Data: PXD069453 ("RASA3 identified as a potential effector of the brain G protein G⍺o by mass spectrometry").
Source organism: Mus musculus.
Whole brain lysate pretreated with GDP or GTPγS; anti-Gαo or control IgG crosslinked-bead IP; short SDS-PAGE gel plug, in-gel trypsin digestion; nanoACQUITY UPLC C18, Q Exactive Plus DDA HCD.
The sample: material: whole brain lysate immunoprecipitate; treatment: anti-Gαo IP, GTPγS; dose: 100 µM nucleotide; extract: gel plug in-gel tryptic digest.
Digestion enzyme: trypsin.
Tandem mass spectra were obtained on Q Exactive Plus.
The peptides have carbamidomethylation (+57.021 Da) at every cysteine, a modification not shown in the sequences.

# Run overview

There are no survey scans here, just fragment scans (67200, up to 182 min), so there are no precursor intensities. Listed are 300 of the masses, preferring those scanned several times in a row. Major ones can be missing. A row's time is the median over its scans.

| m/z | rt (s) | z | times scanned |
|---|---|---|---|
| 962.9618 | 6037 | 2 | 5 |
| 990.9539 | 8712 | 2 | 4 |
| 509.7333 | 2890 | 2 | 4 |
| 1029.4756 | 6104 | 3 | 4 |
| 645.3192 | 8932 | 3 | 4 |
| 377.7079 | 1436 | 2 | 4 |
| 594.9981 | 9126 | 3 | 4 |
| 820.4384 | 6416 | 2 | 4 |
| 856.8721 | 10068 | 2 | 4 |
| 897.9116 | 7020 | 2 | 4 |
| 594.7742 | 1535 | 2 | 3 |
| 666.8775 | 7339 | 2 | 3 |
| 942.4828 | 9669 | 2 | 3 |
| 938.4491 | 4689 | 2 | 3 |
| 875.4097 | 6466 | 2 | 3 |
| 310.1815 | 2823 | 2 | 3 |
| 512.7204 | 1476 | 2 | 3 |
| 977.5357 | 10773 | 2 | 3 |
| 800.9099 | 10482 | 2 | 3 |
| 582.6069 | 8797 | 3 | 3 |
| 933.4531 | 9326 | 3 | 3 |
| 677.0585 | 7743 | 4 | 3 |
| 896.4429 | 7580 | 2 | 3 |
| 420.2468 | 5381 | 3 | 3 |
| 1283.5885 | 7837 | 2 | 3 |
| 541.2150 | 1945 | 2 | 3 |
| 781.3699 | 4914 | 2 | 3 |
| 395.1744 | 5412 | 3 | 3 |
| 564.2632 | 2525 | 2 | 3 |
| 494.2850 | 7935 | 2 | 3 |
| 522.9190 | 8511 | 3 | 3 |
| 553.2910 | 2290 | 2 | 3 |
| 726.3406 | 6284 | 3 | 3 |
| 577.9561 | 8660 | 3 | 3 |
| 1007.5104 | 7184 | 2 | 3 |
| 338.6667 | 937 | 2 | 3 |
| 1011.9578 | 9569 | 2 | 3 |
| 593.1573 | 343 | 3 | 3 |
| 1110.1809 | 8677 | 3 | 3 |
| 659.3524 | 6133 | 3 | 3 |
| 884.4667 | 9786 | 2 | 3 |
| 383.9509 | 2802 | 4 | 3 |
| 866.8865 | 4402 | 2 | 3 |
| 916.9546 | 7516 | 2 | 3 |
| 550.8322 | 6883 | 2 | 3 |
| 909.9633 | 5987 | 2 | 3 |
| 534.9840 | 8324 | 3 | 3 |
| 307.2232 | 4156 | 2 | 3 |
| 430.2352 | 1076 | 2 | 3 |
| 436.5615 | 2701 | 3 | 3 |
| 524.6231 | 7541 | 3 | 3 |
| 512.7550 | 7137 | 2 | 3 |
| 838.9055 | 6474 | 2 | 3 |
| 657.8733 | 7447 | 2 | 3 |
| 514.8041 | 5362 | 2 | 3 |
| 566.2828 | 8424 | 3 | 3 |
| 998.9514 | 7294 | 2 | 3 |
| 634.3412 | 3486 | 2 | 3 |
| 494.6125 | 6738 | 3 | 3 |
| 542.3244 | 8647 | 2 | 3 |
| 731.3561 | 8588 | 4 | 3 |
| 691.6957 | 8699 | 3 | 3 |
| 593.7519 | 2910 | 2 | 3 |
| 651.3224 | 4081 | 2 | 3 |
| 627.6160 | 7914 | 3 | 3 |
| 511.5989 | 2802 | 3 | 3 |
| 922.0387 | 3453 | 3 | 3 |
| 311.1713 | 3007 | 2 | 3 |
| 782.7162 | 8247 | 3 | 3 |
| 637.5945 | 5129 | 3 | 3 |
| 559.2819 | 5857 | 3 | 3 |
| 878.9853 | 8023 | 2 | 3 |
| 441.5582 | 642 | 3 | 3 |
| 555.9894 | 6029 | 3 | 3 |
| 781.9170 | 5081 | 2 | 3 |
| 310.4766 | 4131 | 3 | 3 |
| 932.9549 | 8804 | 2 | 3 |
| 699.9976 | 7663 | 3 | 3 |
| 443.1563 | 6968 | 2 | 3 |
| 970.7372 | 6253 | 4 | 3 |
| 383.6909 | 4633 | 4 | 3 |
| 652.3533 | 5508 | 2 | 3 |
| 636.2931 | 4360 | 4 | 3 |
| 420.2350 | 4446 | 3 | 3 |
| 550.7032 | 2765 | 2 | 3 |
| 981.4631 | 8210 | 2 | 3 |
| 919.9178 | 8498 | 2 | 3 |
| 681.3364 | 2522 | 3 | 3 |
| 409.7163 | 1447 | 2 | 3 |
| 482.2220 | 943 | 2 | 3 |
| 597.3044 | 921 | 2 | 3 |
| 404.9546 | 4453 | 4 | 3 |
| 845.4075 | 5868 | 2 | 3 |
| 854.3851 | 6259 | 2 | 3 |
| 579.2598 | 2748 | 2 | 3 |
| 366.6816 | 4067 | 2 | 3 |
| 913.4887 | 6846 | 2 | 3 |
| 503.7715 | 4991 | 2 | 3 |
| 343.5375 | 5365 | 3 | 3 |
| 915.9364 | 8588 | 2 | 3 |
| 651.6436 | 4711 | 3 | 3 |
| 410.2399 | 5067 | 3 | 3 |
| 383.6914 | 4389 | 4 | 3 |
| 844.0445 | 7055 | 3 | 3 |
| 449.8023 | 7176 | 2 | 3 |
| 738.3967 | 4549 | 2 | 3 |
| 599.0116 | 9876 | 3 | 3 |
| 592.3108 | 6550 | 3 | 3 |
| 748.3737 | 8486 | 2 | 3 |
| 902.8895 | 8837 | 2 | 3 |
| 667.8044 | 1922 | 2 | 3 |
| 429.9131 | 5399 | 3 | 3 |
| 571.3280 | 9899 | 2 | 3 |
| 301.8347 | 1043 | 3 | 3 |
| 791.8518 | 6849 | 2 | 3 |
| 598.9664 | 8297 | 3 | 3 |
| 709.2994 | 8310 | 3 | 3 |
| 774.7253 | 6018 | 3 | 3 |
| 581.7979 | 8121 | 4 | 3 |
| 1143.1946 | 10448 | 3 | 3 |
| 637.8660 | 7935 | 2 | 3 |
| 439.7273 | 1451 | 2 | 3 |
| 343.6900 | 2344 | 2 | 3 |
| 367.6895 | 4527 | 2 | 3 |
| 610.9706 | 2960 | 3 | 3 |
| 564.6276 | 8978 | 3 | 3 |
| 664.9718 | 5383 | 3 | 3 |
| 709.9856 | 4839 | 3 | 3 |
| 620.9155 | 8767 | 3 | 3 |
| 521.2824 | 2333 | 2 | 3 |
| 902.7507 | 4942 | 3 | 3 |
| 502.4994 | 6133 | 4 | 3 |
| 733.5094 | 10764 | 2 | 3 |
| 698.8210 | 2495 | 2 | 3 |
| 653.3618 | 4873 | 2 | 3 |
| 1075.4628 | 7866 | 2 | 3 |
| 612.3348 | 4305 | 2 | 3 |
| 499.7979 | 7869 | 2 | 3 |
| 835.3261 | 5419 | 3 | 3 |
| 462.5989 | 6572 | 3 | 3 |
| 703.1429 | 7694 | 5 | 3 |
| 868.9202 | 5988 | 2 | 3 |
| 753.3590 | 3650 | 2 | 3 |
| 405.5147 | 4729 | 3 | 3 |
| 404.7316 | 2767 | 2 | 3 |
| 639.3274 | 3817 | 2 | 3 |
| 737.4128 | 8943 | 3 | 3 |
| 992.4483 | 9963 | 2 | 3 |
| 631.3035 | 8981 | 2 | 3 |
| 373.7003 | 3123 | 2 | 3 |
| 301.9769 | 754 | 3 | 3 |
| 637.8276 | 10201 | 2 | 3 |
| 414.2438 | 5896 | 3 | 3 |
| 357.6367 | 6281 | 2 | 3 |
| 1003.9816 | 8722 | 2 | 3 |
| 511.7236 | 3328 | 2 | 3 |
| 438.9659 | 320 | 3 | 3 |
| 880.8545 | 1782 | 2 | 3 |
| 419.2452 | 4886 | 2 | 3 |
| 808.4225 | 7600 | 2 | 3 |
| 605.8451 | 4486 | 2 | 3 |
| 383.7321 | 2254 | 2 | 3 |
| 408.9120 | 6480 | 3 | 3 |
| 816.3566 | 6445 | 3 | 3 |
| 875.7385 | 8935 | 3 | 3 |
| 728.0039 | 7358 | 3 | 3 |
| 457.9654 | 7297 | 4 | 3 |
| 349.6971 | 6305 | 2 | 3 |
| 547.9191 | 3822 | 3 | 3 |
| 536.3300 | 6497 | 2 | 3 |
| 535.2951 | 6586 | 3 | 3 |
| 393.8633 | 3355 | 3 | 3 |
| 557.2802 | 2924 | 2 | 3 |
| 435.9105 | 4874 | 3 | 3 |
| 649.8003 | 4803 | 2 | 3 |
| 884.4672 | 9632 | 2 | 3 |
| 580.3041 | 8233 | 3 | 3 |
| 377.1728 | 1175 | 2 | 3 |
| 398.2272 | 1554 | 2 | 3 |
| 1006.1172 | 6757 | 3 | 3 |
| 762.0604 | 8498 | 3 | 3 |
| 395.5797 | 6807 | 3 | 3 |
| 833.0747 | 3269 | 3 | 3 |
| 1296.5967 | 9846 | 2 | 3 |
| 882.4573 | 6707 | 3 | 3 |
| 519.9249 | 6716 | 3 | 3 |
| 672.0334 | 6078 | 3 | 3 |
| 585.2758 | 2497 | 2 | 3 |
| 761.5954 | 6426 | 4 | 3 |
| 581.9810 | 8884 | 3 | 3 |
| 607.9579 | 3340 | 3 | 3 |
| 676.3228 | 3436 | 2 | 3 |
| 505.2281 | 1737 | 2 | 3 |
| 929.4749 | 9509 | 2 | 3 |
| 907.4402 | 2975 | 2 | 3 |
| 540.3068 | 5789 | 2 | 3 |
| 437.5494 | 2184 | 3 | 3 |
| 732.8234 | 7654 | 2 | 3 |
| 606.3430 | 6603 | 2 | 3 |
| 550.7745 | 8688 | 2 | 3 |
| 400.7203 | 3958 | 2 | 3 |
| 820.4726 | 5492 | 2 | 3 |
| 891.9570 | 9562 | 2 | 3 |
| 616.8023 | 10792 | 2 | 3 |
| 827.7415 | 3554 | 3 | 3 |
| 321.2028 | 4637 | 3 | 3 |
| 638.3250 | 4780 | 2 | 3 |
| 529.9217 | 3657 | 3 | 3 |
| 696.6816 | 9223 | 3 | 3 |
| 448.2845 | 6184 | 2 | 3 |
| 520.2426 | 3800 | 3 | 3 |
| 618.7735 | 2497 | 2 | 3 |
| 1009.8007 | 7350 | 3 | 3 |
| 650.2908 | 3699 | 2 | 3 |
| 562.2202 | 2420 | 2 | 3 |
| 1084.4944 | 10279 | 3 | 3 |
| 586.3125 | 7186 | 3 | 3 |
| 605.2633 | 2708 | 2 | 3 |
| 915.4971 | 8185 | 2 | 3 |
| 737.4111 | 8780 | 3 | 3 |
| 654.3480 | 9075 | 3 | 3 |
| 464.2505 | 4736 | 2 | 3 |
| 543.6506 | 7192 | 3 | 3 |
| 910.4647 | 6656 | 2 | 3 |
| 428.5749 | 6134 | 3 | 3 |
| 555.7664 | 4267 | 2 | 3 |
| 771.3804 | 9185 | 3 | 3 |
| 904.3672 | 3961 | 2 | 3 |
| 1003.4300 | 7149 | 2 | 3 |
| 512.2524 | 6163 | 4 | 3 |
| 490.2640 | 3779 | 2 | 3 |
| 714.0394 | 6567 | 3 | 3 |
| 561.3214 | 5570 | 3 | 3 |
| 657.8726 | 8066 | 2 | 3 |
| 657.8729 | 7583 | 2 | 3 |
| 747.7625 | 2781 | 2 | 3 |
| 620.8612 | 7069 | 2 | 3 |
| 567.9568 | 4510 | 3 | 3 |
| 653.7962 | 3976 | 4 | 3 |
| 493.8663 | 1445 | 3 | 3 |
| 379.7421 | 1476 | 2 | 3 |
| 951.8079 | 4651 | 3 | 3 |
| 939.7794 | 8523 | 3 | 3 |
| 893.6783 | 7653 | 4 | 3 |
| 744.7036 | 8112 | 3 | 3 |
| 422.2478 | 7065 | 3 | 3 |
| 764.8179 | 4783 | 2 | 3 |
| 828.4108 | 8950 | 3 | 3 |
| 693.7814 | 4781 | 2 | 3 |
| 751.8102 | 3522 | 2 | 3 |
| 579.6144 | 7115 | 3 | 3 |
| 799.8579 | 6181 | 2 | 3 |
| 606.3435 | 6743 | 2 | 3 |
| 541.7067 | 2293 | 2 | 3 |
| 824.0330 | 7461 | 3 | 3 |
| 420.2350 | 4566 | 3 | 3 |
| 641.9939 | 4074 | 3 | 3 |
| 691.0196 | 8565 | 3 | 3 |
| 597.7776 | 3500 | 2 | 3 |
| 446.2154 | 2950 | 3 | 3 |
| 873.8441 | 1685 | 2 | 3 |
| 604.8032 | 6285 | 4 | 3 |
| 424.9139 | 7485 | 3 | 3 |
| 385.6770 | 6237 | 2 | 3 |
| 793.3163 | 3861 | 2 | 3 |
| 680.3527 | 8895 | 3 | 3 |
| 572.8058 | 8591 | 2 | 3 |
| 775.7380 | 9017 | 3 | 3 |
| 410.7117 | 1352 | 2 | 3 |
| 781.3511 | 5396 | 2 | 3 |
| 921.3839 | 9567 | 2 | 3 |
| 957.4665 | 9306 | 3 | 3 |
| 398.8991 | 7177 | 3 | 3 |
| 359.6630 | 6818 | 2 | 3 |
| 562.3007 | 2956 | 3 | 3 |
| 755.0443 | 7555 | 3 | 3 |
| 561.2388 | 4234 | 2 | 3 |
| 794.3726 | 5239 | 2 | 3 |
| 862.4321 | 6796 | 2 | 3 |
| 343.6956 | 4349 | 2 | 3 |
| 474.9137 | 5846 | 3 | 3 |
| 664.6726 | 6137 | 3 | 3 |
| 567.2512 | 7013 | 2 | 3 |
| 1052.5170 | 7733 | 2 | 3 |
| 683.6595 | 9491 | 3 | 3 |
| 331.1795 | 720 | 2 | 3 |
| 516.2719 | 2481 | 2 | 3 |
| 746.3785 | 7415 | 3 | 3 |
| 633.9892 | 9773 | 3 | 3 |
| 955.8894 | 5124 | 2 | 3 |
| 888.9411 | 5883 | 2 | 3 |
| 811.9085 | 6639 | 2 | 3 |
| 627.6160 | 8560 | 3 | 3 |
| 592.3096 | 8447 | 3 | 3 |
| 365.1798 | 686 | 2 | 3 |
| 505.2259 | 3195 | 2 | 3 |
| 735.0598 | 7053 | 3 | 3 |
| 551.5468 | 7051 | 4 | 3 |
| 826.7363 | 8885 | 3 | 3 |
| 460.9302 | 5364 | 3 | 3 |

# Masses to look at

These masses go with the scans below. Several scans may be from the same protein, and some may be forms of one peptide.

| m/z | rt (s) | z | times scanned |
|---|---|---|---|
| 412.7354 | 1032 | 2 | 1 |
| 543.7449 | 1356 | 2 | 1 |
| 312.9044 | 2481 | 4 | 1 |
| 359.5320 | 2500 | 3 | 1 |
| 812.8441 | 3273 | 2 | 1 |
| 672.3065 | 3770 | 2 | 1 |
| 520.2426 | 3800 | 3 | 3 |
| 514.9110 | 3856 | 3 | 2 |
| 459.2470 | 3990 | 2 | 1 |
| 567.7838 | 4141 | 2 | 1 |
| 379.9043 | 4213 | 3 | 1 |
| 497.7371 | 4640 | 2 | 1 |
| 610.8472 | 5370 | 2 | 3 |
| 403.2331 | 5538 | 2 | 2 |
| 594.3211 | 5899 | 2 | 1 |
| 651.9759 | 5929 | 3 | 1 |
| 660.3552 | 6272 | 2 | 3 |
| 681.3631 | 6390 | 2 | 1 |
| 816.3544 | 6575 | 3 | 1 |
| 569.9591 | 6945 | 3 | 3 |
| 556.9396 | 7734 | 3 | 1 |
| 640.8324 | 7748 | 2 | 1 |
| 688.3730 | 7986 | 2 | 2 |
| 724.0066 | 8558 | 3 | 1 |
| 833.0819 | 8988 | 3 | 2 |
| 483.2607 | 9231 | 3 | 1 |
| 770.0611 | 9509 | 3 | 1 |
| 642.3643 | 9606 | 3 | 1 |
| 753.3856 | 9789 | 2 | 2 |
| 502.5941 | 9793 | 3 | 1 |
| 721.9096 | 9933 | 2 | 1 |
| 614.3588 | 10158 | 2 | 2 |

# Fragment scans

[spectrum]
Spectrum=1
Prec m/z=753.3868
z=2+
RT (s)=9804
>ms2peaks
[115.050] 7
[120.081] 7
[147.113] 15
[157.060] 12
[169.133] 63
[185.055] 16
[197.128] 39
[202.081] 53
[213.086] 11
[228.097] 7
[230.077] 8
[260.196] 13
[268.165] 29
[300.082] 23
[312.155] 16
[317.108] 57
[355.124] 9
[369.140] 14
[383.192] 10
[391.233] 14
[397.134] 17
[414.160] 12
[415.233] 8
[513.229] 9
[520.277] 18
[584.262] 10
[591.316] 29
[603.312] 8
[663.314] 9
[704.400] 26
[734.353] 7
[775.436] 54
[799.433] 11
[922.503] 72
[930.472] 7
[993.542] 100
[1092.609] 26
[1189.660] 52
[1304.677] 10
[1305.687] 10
Peak annotations: 147.113 -> y1, 260.196 -> y2, 391.233 -> y3, 520.277 -> y4, 591.316 -> y5, 704.400 -> y6, 775.436 -> y7, 922.503 -> y8, 993.542 -> y9, 1092.609 -> y10, 1189.660 -> y11, 1304.677 -> y12, 202.081 -> b2, 317.108 -> b3, 414.160 -> b4, 513.229 -> b5, 584.262 -> b6, 185.055 -> b2-NH3, 300.082 -> b3-NH3, 397.134 -> b4-NH3, 169.133 -> internal-PV-CO, 197.128 -> internal-PV, 213.086 -> internal-DP, 230.077 -> internal-ND, 268.165 -> internal-PVA, 312.155 -> internal-DPV, 383.192 -> internal-DPVA, 415.233 -> internal-PVAF, 120.081 -> imm F, 1305.687 -> y12 iso1
Proposed sequence: SNDPVAFALAEMLK
Reliability: 99%
Source protein: Tropomodulin-1 (Tmod1, P49813)

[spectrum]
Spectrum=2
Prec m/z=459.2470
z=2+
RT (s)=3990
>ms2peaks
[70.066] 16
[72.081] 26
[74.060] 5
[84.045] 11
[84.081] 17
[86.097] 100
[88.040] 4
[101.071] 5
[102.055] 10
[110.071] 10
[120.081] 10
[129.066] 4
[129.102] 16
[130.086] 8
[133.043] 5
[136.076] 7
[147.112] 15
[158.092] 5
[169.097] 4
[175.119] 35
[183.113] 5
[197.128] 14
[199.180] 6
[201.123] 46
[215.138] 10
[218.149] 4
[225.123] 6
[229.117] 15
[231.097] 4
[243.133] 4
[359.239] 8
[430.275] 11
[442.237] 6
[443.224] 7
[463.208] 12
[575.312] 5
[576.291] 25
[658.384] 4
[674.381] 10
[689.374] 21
Peak annotations: 175.119 -> y1, 463.208 -> y3, 576.291 -> y4, 689.374 -> y5, 229.117 -> b2, 158.092 -> y1-NH3, 88.040 -> a1, 201.123 -> a2, 84.045 -> imm Q-NH3, 86.097 -> imm L/I, 101.071 -> imm Q, 133.043 -> imm C(cam)
Proposed sequence: DIILQCR
Reliability: 80%
Alternative assignments: DLILQCR (5%); DLLIQCR (5%)
Leucine and isoleucine cannot be told apart here.
Source protein: LIM domain only 7 (Lmo7, E9PYF4) (or a close relative)

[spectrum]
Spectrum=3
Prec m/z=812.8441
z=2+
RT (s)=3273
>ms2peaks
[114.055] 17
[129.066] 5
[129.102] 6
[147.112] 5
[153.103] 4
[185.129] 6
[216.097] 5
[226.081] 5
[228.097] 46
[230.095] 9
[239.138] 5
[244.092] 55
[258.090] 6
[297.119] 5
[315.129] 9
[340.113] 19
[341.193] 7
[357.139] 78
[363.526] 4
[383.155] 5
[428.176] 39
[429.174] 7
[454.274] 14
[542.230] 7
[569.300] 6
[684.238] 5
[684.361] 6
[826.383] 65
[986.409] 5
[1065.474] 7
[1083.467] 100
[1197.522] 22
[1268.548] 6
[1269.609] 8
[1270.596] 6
Peak annotations: 147.112 -> y1, 341.193 -> y3, 454.274 -> y4, 569.300 -> y5, 826.383 -> y7, 986.409 -> y8, 1083.467 -> y9, 1197.522 -> y10, 1268.548 -> y11, 114.055 -> b1, 228.097 -> b2, 357.139 -> b3, 428.176 -> b4, 129.102 -> y1-H2O, 340.113 -> b3-NH3, 216.097 -> internal-NE-CO, 226.081 -> internal-NE-H2O, 230.095 -> internal-PC-CO, 244.092 -> internal-NE, 258.090 -> internal-PC, 297.119 -> internal-NEA-H2O, 315.129 -> internal-NEA, 429.174 -> internal-NEAN
Proposed sequence: [Acetyl]-ANEANPCPCDIGHK
Reliability: 99%
Source protein: Carboxymethylenebutenolidase homolog (Cmbl, Q8R1G2)

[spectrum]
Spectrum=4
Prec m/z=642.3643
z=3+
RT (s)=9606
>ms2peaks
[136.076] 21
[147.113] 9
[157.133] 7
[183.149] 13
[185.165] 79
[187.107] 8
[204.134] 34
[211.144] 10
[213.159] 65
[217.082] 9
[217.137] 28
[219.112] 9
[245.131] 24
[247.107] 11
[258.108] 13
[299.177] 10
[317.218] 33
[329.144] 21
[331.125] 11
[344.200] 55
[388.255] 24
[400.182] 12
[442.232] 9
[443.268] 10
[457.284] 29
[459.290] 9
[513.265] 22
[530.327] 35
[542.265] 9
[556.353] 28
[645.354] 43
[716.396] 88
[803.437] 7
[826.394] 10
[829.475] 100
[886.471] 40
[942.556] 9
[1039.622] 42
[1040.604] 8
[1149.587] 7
Peak annotations: 147.113 -> y1, 204.134 -> y2, 317.218 -> y3, 388.255 -> y4, 459.290 -> y5, 530.327 -> y6, 645.354 -> y7, 716.396 -> y8, 829.475 -> y9, 942.556 -> y10, 1039.622 -> y11, 213.159 -> b2, 344.200 -> b3, 457.284 -> b4, 556.353 -> b5, 886.471 -> b8, 187.107 -> y2-NH3, 185.165 -> a2, 183.149 -> internal-PL-CO, 211.144 -> internal-PL, 217.082 -> internal-SE, 217.137 -> internal-ML-CO, 245.131 -> internal-ML, 258.108 -> internal-ADA, 329.144 -> internal-ADAA, 331.125 -> internal-SEN, 443.268 -> internal-VMLV
Proposed sequence: IVMLVSENPLLADAAALGK
Reliability: 99%
Source protein: Ankyrin repeat and MYND domain-containing protein 2 (Ankmy2, Q3TPE9)

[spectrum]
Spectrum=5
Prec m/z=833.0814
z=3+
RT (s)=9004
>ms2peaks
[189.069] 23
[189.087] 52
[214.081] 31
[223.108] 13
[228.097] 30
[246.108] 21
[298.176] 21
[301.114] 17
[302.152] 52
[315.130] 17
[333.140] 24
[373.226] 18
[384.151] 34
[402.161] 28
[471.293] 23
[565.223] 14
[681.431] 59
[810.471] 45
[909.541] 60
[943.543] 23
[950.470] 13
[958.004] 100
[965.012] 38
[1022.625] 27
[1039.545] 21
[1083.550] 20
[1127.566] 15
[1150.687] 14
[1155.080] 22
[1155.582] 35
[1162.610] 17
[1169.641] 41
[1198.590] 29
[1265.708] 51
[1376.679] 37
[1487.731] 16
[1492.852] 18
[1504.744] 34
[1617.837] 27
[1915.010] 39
Peak annotations: 1376.679 -> y13, 1155.080 -> y22++, 1198.590 -> y23++, 189.087 -> b2, 246.108 -> b3, 333.140 -> b4, 228.097 -> b3-H2O, 315.130 -> b4-H2O, 1155.582 -> y22++ iso1
Proposed sequence: TSGSASTLLM[Oxidation]RDTASGVISVPQM[Oxidation]R
Reliability: 35%
Source protein: Retrotransposon Gag-like protein 9 (Rtl9, Q32KG4), if the peptide is right

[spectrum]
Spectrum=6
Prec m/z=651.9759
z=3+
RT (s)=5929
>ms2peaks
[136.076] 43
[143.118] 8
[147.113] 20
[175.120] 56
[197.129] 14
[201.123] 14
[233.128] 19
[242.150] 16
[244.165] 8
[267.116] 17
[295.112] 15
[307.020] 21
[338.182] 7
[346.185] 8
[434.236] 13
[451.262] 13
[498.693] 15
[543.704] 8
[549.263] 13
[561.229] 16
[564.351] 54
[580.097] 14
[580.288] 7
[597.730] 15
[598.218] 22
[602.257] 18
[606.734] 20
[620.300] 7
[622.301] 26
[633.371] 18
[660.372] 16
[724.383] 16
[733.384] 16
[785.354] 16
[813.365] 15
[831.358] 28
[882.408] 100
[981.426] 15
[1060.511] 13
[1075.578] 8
Peak annotations: 175.120 -> y1, 346.185 -> y3, 622.301 -> y5, 785.354 -> y6, 882.408 -> y7, 602.257 -> b5, 831.358 -> b7, 813.365 -> b7-H2O, 338.182 -> internal-HVT, 136.076 -> imm Y
Proposed sequence: SDYHVTQLQPYFENGR
Reliability: 90%
Source protein: Rho GTPase-activating protein 32 (Arhgap32, Q811P8)

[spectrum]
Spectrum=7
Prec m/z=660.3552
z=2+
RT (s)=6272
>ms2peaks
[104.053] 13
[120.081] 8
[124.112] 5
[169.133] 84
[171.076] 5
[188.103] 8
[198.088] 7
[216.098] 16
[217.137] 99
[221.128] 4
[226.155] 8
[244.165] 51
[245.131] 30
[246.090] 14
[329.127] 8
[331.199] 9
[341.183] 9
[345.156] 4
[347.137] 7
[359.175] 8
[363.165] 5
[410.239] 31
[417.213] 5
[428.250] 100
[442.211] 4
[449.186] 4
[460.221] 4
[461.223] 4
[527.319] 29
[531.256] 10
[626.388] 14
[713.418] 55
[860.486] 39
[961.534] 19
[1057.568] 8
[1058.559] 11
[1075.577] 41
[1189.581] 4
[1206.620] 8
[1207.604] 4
Peak annotations: 244.165 -> y2, 331.199 -> y3, 428.250 -> y4, 527.319 -> y5, 626.388 -> y6, 713.418 -> y7, 860.486 -> y8, 961.534 -> y9, 1075.577 -> y10, 1206.620 -> y11, 245.131 -> b2, 359.175 -> b3, 460.221 -> b4, 226.155 -> y2-H2O, 410.239 -> y4-H2O, 1057.568 -> y10-H2O, 1058.559 -> y10-NH3, 1189.581 -> y11-NH3, 442.211 -> b4-H2O, 217.137 -> a2, 188.103 -> internal-NT-CO, 198.088 -> internal-NT-H2O, 216.098 -> internal-NT, 246.090 -> internal-MN, 329.127 -> internal-MNT-H2O, 345.156 -> internal-NTF-H2O, 347.137 -> internal-MNT, 363.165 -> internal-NTF, 104.053 -> imm M, 120.081 -> imm F
Proposed sequence: IMNTFSVVPSPK
Reliability: 99%
Source protein: Tubulin beta-4B chain (Tubb4b, P68372) (or a close relative)

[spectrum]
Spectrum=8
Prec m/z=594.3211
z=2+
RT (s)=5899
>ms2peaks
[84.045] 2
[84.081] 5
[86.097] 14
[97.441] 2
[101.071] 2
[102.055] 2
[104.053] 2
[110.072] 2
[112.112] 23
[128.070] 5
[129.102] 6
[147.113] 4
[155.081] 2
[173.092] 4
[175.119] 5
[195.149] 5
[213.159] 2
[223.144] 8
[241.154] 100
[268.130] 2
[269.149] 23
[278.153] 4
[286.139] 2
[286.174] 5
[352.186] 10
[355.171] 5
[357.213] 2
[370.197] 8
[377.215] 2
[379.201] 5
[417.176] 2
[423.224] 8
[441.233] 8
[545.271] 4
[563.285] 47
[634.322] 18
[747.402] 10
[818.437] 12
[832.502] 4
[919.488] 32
Peak annotations: 147.113 -> y1, 278.153 -> y2, 379.201 -> y3, 563.285 -> y5, 634.322 -> y6, 747.402 -> y7, 818.437 -> y8, 919.488 -> y9, 269.149 -> b2, 370.197 -> b3, 441.233 -> b4, 129.102 -> y1-H2O, 545.271 -> y5-H2O, 352.186 -> b3-H2O, 423.224 -> b4-H2O, 128.070 -> a1, 241.154 -> a2, 155.081 -> internal-TA-H2O, 173.092 -> internal-TA, 268.130 -> internal-PST-H2O, 286.139 -> internal-PST, 286.174 -> internal-ITA, 357.213 -> internal-TALA, 417.176 -> internal-PSTM, 84.045 -> imm E-H2O, 84.081 -> imm K-NH3, 86.097 -> imm L/I, 102.055 -> imm E, 104.053 -> imm M
Proposed sequence: [Delta:H(2)C(2)]-EITALAPSTMK
Reliability: 85%
Source protein: Actin, cytoplasmic 1 (Actb, P60710) (or a close relative)

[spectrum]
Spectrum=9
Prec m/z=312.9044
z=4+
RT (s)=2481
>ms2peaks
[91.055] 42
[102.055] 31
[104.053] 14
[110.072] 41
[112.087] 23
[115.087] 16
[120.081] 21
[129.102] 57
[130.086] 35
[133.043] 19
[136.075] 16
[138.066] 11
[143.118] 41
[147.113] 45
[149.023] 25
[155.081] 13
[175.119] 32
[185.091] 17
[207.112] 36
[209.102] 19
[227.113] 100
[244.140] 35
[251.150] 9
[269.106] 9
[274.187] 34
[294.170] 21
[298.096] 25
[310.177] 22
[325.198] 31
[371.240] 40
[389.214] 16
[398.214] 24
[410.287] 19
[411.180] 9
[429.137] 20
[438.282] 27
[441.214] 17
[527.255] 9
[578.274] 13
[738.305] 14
Peak annotations: 147.113 -> y1, 310.177 -> y2, 441.214 -> y3, 578.274 -> y4, 738.305 -> y5, 244.140 -> b2, 398.214 -> b4, 129.102 -> y1-H2O, 130.086 -> y1-NH3, 227.113 -> b2-NH3, 411.180 -> internal-LCH, 429.137 -> internal-CHM, 104.053 -> imm M, 110.072 -> imm H, 112.087 -> imm R-NH3, 133.043 -> imm C(cam), 136.075 -> imm Y
Proposed sequence: SRPGLCHMYK
Reliability: 99%
Source protein: Isoform 4 of Myelin basic protein (Mbp, P04370-4)

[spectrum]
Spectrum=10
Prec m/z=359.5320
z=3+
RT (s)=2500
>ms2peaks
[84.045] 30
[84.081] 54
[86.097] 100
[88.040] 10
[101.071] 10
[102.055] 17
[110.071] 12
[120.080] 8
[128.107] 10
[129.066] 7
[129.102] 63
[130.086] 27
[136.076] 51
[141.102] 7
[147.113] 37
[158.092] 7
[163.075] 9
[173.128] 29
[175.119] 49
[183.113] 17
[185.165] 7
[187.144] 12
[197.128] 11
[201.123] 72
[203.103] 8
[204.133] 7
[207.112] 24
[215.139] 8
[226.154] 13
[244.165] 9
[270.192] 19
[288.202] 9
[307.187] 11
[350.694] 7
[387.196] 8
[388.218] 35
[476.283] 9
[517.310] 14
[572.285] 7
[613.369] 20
Peak annotations: 147.113 -> y1, 204.133 -> y2, 388.218 -> y4, 613.369 -> y6, 307.187 -> y6++, 129.102 -> y1-H2O, 130.086 -> y1-NH3, 88.040 -> a1, 201.123 -> a2, 226.154 -> internal-PK, 84.081 -> imm K-NH3, 86.097 -> imm L/I, 136.076 -> imm Y
Proposed sequence: DLYAPKPSGK via the M+1 peak
Reliability: 75%
Source protein: Protocadherin 1 (Pcdh1, Q8CFX3), if the peptide is right

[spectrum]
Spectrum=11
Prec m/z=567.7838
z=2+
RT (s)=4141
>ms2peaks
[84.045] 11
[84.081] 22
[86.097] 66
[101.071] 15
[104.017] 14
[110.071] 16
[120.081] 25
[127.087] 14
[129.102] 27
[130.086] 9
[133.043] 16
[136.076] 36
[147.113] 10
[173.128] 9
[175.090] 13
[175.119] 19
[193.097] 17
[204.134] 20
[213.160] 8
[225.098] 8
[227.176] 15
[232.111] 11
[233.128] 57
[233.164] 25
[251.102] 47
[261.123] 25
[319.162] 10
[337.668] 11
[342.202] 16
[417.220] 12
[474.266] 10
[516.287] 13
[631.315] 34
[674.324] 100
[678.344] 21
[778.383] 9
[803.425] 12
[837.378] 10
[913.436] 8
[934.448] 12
Peak annotations: 175.119 -> y1, 674.324 -> y6, 337.668 -> y6++, 837.378 -> y7, 934.448 -> y8, 173.128 -> a2, 86.097 -> imm L/I, 136.076 -> imm Y
Proposed sequence: LSPYPSSPMR
Reliability: 90%
Source protein: WD repeat-containing protein 47 (Wdr47, Q8CGF6)

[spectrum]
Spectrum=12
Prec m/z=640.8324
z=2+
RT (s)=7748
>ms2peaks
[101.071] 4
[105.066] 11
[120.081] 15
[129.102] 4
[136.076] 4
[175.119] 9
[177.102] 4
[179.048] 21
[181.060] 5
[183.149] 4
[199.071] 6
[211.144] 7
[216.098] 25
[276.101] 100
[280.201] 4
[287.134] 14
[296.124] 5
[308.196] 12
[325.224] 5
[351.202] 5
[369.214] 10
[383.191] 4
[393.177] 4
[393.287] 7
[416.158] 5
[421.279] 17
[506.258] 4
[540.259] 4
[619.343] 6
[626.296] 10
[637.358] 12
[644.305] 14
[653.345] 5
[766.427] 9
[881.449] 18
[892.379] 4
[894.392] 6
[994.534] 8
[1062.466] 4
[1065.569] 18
Peak annotations: 179.048 -> y1, 276.101 -> y2, 644.305 -> y6, 637.358 -> b6, 416.158 -> y4-H2O, 626.296 -> y6-H2O, 199.071 -> b2-H2O, 296.124 -> b3-H2O, 393.177 -> b4-H2O, 506.258 -> b5-H2O, 619.343 -> b6-H2O, 183.149 -> internal-PL-CO, 211.144 -> internal-PL, 308.196 -> internal-PPL, 369.214 -> internal-PLGT, 421.279 -> internal-PPLL
Proposed sequence: ESPPLLPLGTPC
Reliability: 90%
Source protein: G-protein coupled receptor 37-like 1 (Gpr37l1, Q99JG2)

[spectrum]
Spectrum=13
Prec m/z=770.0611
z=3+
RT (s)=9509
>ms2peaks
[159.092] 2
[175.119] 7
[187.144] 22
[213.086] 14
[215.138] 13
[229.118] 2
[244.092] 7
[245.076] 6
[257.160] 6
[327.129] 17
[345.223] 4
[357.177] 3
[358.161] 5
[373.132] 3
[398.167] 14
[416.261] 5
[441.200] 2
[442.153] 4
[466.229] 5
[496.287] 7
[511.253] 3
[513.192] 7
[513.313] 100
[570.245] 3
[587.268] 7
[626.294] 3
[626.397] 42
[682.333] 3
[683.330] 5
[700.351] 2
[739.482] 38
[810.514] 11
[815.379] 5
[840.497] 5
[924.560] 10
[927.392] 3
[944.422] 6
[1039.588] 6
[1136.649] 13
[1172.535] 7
Peak annotations: 175.119 -> y1, 345.223 -> y3, 416.261 -> y4, 513.313 -> y5, 257.160 -> y5++, 626.397 -> y6, 739.482 -> y7, 810.514 -> y8, 924.560 -> y9, 1039.588 -> y10, 1136.649 -> y11, 215.138 -> b2, 587.268 -> b5, 700.351 -> b6, 815.379 -> b7, 944.422 -> b8, 1172.535 -> b10, 496.287 -> y5-NH3, 441.200 -> b4-NH3, 570.245 -> b5-NH3, 682.333 -> b6-H2O, 683.330 -> b6-NH3, 927.392 -> b8-NH3, 187.144 -> a2, 213.086 -> internal-DP, 229.118 -> internal-LD, 244.092 -> internal-EN, 245.076 -> internal-DE, 327.129 -> internal-PDN, 357.177 -> internal-LEN, 358.161 -> internal-ELD, 373.132 -> internal-ENE, 398.167 -> internal-PDNA, 442.153 -> internal-DPDN, 511.253 -> internal-PDNAL
Proposed sequence: TLENELDELDPDNALLPAGLR
Reliability: 99%
Source protein: Tropomodulin-1 (Tmod1, P49813)

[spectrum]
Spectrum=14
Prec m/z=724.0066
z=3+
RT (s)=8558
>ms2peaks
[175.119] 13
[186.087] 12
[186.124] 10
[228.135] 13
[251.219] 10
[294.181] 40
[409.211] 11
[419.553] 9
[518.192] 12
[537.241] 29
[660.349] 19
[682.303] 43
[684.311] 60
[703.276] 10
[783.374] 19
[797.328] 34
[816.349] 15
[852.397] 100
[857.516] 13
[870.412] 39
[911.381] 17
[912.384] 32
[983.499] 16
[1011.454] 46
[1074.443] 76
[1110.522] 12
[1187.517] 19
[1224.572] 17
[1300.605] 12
Peak annotations: 294.181 -> y2, 409.211 -> y3, 682.303 -> y6, 797.328 -> y7, 911.381 -> y8, 1074.443 -> y9, 1187.517 -> y10, 1300.605 -> y11, 537.241 -> b5, 684.311 -> b6, 783.374 -> b7, 870.412 -> b8, 983.499 -> b9, 852.397 -> b8-H2O
Proposed sequence: HLGNDFVSIIYNDSGEDFK
Reliability: 99%
Source protein: Tuberin (Tsc2, Q61037)

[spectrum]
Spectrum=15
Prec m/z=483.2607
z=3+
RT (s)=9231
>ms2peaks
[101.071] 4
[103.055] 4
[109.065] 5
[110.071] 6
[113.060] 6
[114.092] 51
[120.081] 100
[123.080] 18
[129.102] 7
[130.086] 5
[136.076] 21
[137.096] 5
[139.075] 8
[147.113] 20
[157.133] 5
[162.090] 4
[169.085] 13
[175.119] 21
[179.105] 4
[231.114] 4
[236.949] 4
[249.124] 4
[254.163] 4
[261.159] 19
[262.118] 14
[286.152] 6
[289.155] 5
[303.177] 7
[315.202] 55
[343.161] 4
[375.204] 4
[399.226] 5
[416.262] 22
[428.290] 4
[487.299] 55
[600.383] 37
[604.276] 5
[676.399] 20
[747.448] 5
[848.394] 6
Peak annotations: 175.119 -> y1, 303.177 -> y2, 416.262 -> y3, 487.299 -> y4, 600.383 -> y5, 747.448 -> y6, 262.118 -> b2, 375.204 -> b3, 604.276 -> b5, 848.394 -> b7, 286.152 -> y2-NH3, 261.159 -> internal-FL, 343.161 -> internal-LND, 101.071 -> imm Q, 120.081 -> imm F
Proposed sequence: FNLNDPFLALQR
Reliability: 99%
Source protein: Cortactin-binding protein 2 (Cttnbp2, B9EJA2)

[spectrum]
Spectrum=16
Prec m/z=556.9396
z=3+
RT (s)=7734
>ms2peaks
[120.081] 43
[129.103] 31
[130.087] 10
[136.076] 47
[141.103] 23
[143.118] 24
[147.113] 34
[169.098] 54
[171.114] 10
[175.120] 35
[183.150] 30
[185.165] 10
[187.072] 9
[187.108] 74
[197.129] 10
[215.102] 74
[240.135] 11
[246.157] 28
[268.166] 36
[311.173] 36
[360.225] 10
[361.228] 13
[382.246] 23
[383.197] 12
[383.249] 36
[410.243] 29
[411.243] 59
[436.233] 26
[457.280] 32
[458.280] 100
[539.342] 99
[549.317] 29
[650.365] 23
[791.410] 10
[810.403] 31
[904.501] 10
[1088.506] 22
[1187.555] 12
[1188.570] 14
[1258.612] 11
Peak annotations: 175.120 -> y1, 436.233 -> y3, 549.317 -> y4, 650.365 -> y5, 810.403 -> y6, 1187.555 -> y9, 215.102 -> b2, 187.108 -> a2, 268.166 -> internal-VPA, 120.081 -> imm F, 136.076 -> imm Y
Proposed sequence: DVVPAVYDCTLNFR
Reliability: 99%
Source protein: 1-acyl-sn-glycerol-3-phosphate acyltransferase delta (Agpat4, Q8K4X7)

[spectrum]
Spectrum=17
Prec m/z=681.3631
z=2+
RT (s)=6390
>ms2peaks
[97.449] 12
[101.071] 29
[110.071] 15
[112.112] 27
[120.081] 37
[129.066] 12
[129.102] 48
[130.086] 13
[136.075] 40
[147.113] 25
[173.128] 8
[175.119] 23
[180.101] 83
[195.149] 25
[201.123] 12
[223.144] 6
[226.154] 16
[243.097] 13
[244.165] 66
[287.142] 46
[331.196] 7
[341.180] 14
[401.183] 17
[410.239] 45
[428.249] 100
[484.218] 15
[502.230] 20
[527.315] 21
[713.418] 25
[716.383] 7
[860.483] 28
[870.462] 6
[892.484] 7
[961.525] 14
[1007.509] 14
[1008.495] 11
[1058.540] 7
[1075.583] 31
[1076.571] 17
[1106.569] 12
Relative to scan 7, the neutral mass is about 42.02 Da heavier. Shared peaks include that scan's y2, y3, y4, y5, y7, y8, y9 and y10. Moved by the same mass: scan 7's b2 to 287.142, b3 to 401.183, b4 to 502.230.
Peak annotations: 147.113 -> y1, 244.165 -> y2, 331.196 -> y3, 428.249 -> y4, 527.315 -> y5, 713.418 -> y7, 860.483 -> y8, 961.525 -> y9, 1075.583 -> y10, 287.142 -> b2, 401.183 -> b3, 502.230 -> b4, 129.102 -> y1-H2O, 130.086 -> y1-NH3, 226.154 -> y2-H2O, 410.239 -> y4-H2O, 1058.540 -> y10-NH3, 223.144 -> b2-CH4SO, 484.218 -> b4-H2O, 112.112 -> a1, 120.081 -> imm F
Proposed sequence: [Delta:H(2)C(2)]-IM[Oxidation]NTFSVVPSPK
Reliability: 90%
Source protein: Tubulin beta-4B chain (Tubb4b, P68372) (or a close relative)

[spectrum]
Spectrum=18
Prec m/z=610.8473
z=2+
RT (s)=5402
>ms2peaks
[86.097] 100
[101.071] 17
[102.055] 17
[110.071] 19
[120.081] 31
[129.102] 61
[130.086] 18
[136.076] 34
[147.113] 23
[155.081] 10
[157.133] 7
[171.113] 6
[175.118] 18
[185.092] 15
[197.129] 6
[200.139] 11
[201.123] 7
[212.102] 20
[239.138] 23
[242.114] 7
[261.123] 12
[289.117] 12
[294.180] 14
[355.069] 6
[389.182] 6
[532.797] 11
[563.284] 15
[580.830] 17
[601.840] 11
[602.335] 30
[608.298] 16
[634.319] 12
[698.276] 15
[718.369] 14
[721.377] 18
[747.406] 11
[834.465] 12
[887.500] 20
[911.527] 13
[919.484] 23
Peak annotations: nothing assigned
Proposed sequence: unknown

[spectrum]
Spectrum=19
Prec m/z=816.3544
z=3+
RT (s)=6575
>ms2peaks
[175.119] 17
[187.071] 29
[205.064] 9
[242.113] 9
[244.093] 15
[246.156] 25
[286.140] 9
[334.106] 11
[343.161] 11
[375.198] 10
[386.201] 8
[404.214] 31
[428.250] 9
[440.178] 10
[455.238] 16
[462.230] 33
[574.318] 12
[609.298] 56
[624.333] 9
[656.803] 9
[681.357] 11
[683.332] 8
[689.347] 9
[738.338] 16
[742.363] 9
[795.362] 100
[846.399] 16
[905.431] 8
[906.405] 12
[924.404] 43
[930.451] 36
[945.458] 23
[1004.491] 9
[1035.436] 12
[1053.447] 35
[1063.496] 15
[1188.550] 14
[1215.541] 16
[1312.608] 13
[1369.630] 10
Peak annotations: nothing assigned
Proposed sequence: not identified

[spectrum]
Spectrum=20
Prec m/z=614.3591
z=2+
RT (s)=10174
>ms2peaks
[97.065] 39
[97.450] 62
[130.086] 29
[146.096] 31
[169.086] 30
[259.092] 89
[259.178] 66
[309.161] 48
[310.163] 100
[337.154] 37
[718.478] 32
Peak annotations: nothing assigned
Proposed sequence: none found

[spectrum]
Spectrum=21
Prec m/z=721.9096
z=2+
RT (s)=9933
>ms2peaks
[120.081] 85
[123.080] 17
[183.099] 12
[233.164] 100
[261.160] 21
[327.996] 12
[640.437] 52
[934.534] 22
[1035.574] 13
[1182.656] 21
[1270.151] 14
Peak annotations: 640.437 -> y6, 934.534 -> y8, 1035.574 -> y9, 1182.656 -> y10, 261.160 -> b2, 233.164 -> a2, 120.081 -> imm F
Proposed sequence: IFFTYMPLLGLK
Reliability: 90%
Source protein: Acyl-CoA (8-3)-desaturase (Fads1, Q920L1)

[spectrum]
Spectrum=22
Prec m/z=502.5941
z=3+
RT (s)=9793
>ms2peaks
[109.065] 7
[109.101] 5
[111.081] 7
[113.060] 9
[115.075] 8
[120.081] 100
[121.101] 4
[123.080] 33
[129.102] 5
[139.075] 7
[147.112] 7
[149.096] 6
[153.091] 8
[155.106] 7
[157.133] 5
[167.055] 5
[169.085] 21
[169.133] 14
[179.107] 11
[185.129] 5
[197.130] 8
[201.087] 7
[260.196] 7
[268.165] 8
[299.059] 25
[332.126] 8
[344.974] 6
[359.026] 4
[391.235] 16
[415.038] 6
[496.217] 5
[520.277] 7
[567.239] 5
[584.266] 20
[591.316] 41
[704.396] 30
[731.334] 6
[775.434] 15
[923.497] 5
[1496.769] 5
The same neutral mass as scan 1, in a different charge state and at about the same time. Shared peaks include scan 1's b6, y1, y2, y3, y4, y5, y6 and y7.
Peak annotations: 147.112 -> y1, 260.196 -> y2, 391.235 -> y3, 520.277 -> y4, 591.316 -> y5, 704.396 -> y6, 775.434 -> y7, 584.266 -> b6, 731.334 -> b7, 129.102 -> y1-H2O, 567.239 -> b6-NH3, 157.133 -> internal-AL-CO, 185.129 -> internal-AL, 201.087 -> internal-AE, 268.165 -> internal-PVA, 332.126 -> internal-AEM, 120.081 -> imm F
Proposed sequence: SNDPVAFALAEMLK
Reliability: 99%
Source protein: Tropomodulin-1 (Tmod1, P49813)

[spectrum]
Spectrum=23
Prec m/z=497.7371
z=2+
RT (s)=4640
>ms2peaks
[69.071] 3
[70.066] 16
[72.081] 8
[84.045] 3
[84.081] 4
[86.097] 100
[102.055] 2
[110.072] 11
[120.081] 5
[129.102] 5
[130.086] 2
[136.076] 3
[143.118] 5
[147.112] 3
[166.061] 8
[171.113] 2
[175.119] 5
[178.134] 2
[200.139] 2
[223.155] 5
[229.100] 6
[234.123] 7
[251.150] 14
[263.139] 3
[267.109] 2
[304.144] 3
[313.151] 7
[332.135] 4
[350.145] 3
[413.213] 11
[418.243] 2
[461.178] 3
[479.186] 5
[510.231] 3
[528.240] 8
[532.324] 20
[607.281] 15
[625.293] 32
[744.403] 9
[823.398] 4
Peak annotations: nothing assigned
Proposed sequence: unidentified

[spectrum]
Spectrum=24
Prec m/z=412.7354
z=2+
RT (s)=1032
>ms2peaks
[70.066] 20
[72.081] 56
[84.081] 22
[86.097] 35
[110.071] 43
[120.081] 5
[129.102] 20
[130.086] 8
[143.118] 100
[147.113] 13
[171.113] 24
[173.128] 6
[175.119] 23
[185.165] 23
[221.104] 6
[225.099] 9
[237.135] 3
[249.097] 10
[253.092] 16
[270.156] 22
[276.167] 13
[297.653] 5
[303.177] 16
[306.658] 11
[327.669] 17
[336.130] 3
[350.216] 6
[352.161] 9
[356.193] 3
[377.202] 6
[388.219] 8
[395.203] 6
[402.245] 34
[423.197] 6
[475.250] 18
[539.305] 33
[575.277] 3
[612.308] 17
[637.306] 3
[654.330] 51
Peak annotations: 147.113 -> y1, 388.219 -> y4, 475.250 -> y5, 612.308 -> y6, 306.658 -> y6++, 356.193 -> y7++, 350.216 -> b3, 129.102 -> y1-H2O, 130.086 -> y1-NH3, 297.653 -> y6-H2O++, 185.165 -> a2, 70.066 -> imm P, 72.081 -> imm V, 84.081 -> imm K-NH3, 86.097 -> imm L/I, 110.071 -> imm H
Proposed sequence: LVHSGPSK
Reliability: 99%
Source protein: Alpha-1-syntrophin (Snta1, Q61234)

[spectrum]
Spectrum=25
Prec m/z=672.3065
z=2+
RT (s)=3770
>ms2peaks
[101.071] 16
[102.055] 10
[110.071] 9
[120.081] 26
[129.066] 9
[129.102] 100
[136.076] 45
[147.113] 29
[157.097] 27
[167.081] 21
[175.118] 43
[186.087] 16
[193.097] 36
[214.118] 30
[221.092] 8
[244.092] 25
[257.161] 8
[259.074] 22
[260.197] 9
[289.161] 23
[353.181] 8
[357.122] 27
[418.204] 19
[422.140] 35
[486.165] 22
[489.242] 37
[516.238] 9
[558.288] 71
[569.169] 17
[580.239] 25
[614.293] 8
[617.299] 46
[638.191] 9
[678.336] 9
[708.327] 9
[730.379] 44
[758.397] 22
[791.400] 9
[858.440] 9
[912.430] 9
Peak annotations: 175.118 -> y1, 289.161 -> y2, 418.204 -> y3, 489.242 -> y4, 617.299 -> y5, 730.379 -> y6, 858.440 -> y7, 357.122 -> b3, 486.165 -> b4, 101.071 -> imm Q, 102.055 -> imm E
Proposed sequence: [Gln->pyro-Glu]-QMNEQLQAENR
Reliability: 99%
Source protein: Protein phosphatase 1 regulatory subunit (Ppp1r12b, A6H644)

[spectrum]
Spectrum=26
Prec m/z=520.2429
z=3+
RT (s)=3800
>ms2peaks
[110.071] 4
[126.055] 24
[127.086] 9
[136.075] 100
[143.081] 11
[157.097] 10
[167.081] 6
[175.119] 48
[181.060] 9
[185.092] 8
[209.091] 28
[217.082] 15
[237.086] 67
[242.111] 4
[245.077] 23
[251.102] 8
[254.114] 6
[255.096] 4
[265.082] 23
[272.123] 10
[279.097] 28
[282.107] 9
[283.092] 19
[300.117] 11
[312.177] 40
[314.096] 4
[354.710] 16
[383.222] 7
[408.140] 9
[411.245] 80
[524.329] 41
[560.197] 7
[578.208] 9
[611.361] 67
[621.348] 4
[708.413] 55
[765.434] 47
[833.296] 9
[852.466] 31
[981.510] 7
Peak annotations: 175.119 -> y1, 312.177 -> y2, 411.245 -> y3, 524.329 -> y4, 611.361 -> y5, 708.413 -> y6, 354.710 -> y6++, 765.434 -> y7, 383.222 -> y7++, 852.466 -> y8, 981.510 -> y9, 300.117 -> b2, 578.208 -> b4, 282.107 -> b2-H2O, 283.092 -> b2-NH3, 560.197 -> b4-H2O, 833.296 -> b7-H2O, 143.081 -> a1, 272.123 -> a2, 157.097 -> internal-PS-CO, 167.081 -> internal-PS-H2O, 185.092 -> internal-PS, 217.082 -> internal-ES, 242.111 -> internal-SGP, 245.077 -> internal-DE, 251.102 -> internal-YD-CO, 279.097 -> internal-YD, 408.140 -> internal-EYD, 110.071 -> imm H, 136.075 -> imm Y
Proposed sequence: [Acetyl]-QEYDESGPSIVHR
Reliability: 80%
Source protein: Actin, cytoplasmic 1 (Actb, P60710) (or a close relative), if the peptide is right

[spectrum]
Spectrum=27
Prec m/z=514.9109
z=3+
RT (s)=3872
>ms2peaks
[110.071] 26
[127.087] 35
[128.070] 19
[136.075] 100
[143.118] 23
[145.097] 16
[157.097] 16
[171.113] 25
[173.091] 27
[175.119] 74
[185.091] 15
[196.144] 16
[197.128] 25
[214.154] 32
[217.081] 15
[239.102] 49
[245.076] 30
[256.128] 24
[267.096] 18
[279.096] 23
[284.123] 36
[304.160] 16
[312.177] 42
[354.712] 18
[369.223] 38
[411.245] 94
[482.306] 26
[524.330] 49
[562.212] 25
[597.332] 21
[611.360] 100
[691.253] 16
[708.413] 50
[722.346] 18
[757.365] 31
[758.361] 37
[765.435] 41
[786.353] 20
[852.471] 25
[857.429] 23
Peak annotations: 175.119 -> y1, 312.177 -> y2, 411.245 -> y3, 524.330 -> y4, 611.360 -> y5, 708.413 -> y6, 354.712 -> y6++, 765.435 -> y7, 852.471 -> y8, 284.123 -> b2, 562.212 -> b4, 691.253 -> b5, 267.096 -> b2-NH3, 127.087 -> a1, 256.128 -> a2, 157.097 -> internal-PS-CO, 185.091 -> internal-PS, 217.081 -> internal-ES, 245.076 -> internal-DE, 279.096 -> internal-YD, 110.071 -> imm H, 136.075 -> imm Y
Proposed sequence: [Delta:H(2)C(2)]-QEYDESGPSIVHR
Reliability: 90%
Source protein: Actin, cytoplasmic 1 (Actb, P60710) (or a close relative)

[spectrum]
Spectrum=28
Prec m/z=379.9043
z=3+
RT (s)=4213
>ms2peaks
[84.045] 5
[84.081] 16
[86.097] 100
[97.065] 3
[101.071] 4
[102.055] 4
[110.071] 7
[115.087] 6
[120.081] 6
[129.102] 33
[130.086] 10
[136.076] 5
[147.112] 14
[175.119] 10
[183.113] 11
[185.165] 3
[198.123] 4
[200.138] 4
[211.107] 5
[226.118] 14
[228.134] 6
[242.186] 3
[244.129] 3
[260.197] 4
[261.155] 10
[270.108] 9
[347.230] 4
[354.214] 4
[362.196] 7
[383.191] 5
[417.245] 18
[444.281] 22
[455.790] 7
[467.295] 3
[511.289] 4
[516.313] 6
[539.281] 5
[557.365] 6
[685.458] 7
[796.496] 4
Peak annotations: 147.112 -> y1, 260.197 -> y2, 347.230 -> y3, 444.281 -> y4, 557.365 -> y5, 685.458 -> y6, 455.790 -> y8++, 228.134 -> b2, 129.102 -> y1-H2O, 130.086 -> y1-NH3, 242.186 -> y2-H2O, 796.496 -> y7-NH3, 211.107 -> b2-NH3, 200.138 -> a2, 198.123 -> internal-PQ-CO, 226.118 -> internal-PQ, 354.214 -> internal-PQK, 467.295 -> internal-PQKL, 84.045 -> imm Q-NH3, 84.081 -> imm K-NH3, 86.097 -> imm L/I, 101.071 -> imm Q
Proposed sequence: INPQKLPSLK
Reliability: 99%
Source protein: AP-3 complex subunit mu-2 (Ap3m2, Q8R2R9)

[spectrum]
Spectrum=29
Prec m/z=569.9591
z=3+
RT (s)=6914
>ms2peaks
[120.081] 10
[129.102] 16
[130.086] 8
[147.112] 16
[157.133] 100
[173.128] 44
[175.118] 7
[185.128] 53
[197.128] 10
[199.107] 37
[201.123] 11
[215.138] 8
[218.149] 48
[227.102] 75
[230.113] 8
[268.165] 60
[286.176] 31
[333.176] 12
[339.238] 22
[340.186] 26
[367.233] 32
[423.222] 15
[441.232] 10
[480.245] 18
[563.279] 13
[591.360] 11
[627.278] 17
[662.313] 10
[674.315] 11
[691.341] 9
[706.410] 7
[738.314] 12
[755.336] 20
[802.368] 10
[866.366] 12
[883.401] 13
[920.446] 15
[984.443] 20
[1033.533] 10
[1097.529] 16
Peak annotations: 147.112 -> y1, 218.149 -> y2, 333.176 -> y3, 480.245 -> y4, 627.278 -> y5, 755.336 -> y6, 883.401 -> y7, 984.443 -> y8, 1097.529 -> y9, 662.313 -> y11++, 185.128 -> b2, 286.176 -> b3, 129.102 -> y1-H2O, 130.086 -> y1-NH3, 201.123 -> y2-NH3, 563.279 -> y5-CH4SO, 691.341 -> y6-CH4SO, 738.314 -> y6-NH3, 866.366 -> y7-NH3, 920.446 -> y8-CH4SO, 1033.533 -> y9-CH4SO, 268.165 -> b3-H2O, 367.233 -> b4-H2O, 706.410 -> b7-H2O, 157.133 -> a2, 197.128 -> internal-VP, 199.107 -> internal-PE-CO, 215.138 -> internal-LT, 227.102 -> internal-PE, 230.113 -> internal-TQ, 340.186 -> internal-PEL, 441.232 -> internal-PELT, 120.081 -> imm F
Proposed sequence: ALTVPELTQQM[Oxidation]FDAK
Reliability: 99%
Source protein: Tubulin beta-4B chain (Tubb4b, P68372) (or a close relative)

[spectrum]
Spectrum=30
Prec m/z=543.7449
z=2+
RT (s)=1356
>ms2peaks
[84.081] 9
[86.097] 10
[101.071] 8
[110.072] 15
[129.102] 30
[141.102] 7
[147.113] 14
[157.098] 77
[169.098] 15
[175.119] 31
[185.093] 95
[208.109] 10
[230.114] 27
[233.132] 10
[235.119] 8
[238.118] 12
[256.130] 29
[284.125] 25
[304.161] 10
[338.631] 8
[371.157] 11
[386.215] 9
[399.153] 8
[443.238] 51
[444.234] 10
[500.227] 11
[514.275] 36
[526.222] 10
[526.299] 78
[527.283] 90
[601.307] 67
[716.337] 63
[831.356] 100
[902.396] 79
Peak annotations: 175.119 -> y1, 386.215 -> y4, 443.238 -> y5, 514.275 -> y6, 601.307 -> y7, 716.337 -> y8, 831.356 -> y9, 902.396 -> y10, 500.227 -> y11++, 185.093 -> b2, 256.130 -> b3, 371.157 -> b4, 238.118 -> b3-H2O, 157.098 -> a2, 141.102 -> internal-PA-CO, 169.098 -> internal-PA, 284.125 -> internal-PAD, 399.153 -> internal-PADD
Proposed sequence: SPADDSAGPGGR
Reliability: 99%
Source protein: DOMON domain-containing protein FRRS1L (Frrs1l, B1AXV0)

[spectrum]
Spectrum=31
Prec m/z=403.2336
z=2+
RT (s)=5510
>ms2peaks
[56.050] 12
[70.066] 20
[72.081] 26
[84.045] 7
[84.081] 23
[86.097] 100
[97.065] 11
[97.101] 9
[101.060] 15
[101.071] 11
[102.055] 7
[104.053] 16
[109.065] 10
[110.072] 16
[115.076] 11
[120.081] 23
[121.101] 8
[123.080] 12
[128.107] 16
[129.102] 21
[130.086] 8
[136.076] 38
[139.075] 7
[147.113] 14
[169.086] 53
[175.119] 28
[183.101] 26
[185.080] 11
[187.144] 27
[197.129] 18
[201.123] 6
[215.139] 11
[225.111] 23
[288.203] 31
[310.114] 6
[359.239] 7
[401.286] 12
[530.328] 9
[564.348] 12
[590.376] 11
Peak annotations: nothing assigned
Proposed sequence: none found

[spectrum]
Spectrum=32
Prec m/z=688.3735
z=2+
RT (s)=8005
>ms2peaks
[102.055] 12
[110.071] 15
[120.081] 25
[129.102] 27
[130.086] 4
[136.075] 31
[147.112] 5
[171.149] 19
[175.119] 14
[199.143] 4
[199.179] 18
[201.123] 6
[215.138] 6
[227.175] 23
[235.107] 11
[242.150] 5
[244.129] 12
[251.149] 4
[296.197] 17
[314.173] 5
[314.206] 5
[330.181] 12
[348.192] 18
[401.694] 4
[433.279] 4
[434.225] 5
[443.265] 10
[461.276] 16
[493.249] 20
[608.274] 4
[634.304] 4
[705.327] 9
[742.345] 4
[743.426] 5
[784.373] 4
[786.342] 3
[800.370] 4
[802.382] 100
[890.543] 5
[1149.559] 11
Peak annotations: 175.119 -> y1, 493.249 -> y4, 608.274 -> y5, 705.327 -> y6, 802.382 -> y7, 401.694 -> y7++, 1149.559 -> y10, 227.175 -> b2, 314.206 -> b3, 461.276 -> b4, 784.373 -> y7-H2O, 296.197 -> b3-H2O, 443.265 -> b4-H2O, 199.179 -> a2, 433.279 -> a4, 201.123 -> internal-LS, 235.107 -> internal-SF, 330.181 -> internal-LSF-H2O, 348.192 -> internal-LSF, 120.081 -> imm F
Proposed sequence: ILSFIPPDGNFR
Reliability: 99%
Source protein: AP-3 complex subunit mu-2 (Ap3m2, Q8R2R9)

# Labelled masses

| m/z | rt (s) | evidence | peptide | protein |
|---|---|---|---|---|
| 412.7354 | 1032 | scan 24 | LVHSGPSK | Snta1 |
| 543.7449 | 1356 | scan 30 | SPADDSAGPGGR | Frrs1l |
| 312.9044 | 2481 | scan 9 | SRPGLCHMYK | Mbp |
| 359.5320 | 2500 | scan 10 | DLYAPKPSGK via the M+1 peak (uncertain) | Pcdh1, if the peptide is right |
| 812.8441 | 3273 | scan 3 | [Acetyl]-ANEANPCPCDIGHK | Cmbl |
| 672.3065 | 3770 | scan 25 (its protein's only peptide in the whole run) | [Gln->pyro-Glu]-QMNEQLQAENR | Ppp1r12b (rests on one peptide) |
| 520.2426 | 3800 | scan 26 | [Acetyl]-QEYDESGPSIVHR (uncertain) | Actb (or a close relative), if the peptide is right |
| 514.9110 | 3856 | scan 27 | [Delta:H(2)C(2)]-QEYDESGPSIVHR | Actb (or a close relative) |
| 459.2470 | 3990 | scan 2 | DIILQCR (I or L uncertain) | Lmo7 (or a close relative) |
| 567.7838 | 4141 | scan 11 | LSPYPSSPMR | Wdr47 |
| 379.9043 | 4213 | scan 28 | INPQKLPSLK | Ap3m2 |
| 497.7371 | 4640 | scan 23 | unassigned | - |
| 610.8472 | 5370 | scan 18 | unassigned | - |
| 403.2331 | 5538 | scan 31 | unassigned | - |
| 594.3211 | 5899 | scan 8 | [Delta:H(2)C(2)]-EITALAPSTMK | Actb (or a close relative) |
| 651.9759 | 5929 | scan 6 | SDYHVTQLQPYFENGR | Arhgap32 |
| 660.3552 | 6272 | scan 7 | IMNTFSVVPSPK | Tubb4b (or a close relative) |
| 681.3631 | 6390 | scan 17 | [Delta:H(2)C(2)]-IM[Oxidation]NTFSVVPSPK | Tubb4b (or a close relative) |
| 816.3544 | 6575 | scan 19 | unassigned | - |
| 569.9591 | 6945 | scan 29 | ALTVPELTQQM[Oxidation]FDAK | Tubb4b (or a close relative) |
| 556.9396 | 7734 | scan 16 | DVVPAVYDCTLNFR | Agpat4 |
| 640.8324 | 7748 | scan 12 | ESPPLLPLGTPC | Gpr37l1 |
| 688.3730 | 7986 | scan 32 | ILSFIPPDGNFR | Ap3m2 |
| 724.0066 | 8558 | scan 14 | HLGNDFVSIIYNDSGEDFK | Tsc2 |
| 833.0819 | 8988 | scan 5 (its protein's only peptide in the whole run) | TSGSASTLLM[Oxidation]RDTASGVISVPQM[Oxidation]R (only a guess) | Rtl9, if the peptide is right (rests on one peptide) |
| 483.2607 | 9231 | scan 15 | FNLNDPFLALQR | Cttnbp2 |
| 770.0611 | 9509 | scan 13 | TLENELDELDPDNALLPAGLR | Tmod1 |
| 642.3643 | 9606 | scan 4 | IVMLVSENPLLADAAALGK | Ankmy2 |
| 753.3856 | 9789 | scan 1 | SNDPVAFALAEMLK | Tmod1 |
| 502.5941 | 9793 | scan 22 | SNDPVAFALAEMLK | Tmod1 |
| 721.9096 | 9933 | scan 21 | IFFTYMPLLGLK | Fads1 |
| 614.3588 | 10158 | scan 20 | unassigned | - |

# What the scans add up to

- Scans 1, 13 and 22: 2 peptides of Tropomodulin-1 (Tmod1, P49813). These scans cover residues 29-49 and 236-249 of its 359 residues.
- Scans 7, 17 and 29: 2 peptides of Tubulin beta-4B chain (Tubb4b, P68372). These scans cover residues 163-174 and 283-297 of its 445 residues. Each could also come from a close relative.
- Scans 8 and 27: 2 peptides of Actin, cytoplasmic 1 (Actb, P60710). These scans cover residues 316-326 and 360-372 of its 375 residues. Each could also come from a close relative. Scan 26 may belong here too.
- Scans 28 and 32: 2 peptides of AP-3 complex subunit mu-2 (Ap3m2, Q8R2R9). These scans cover residues 247-258 and 346-355 of its 418 residues.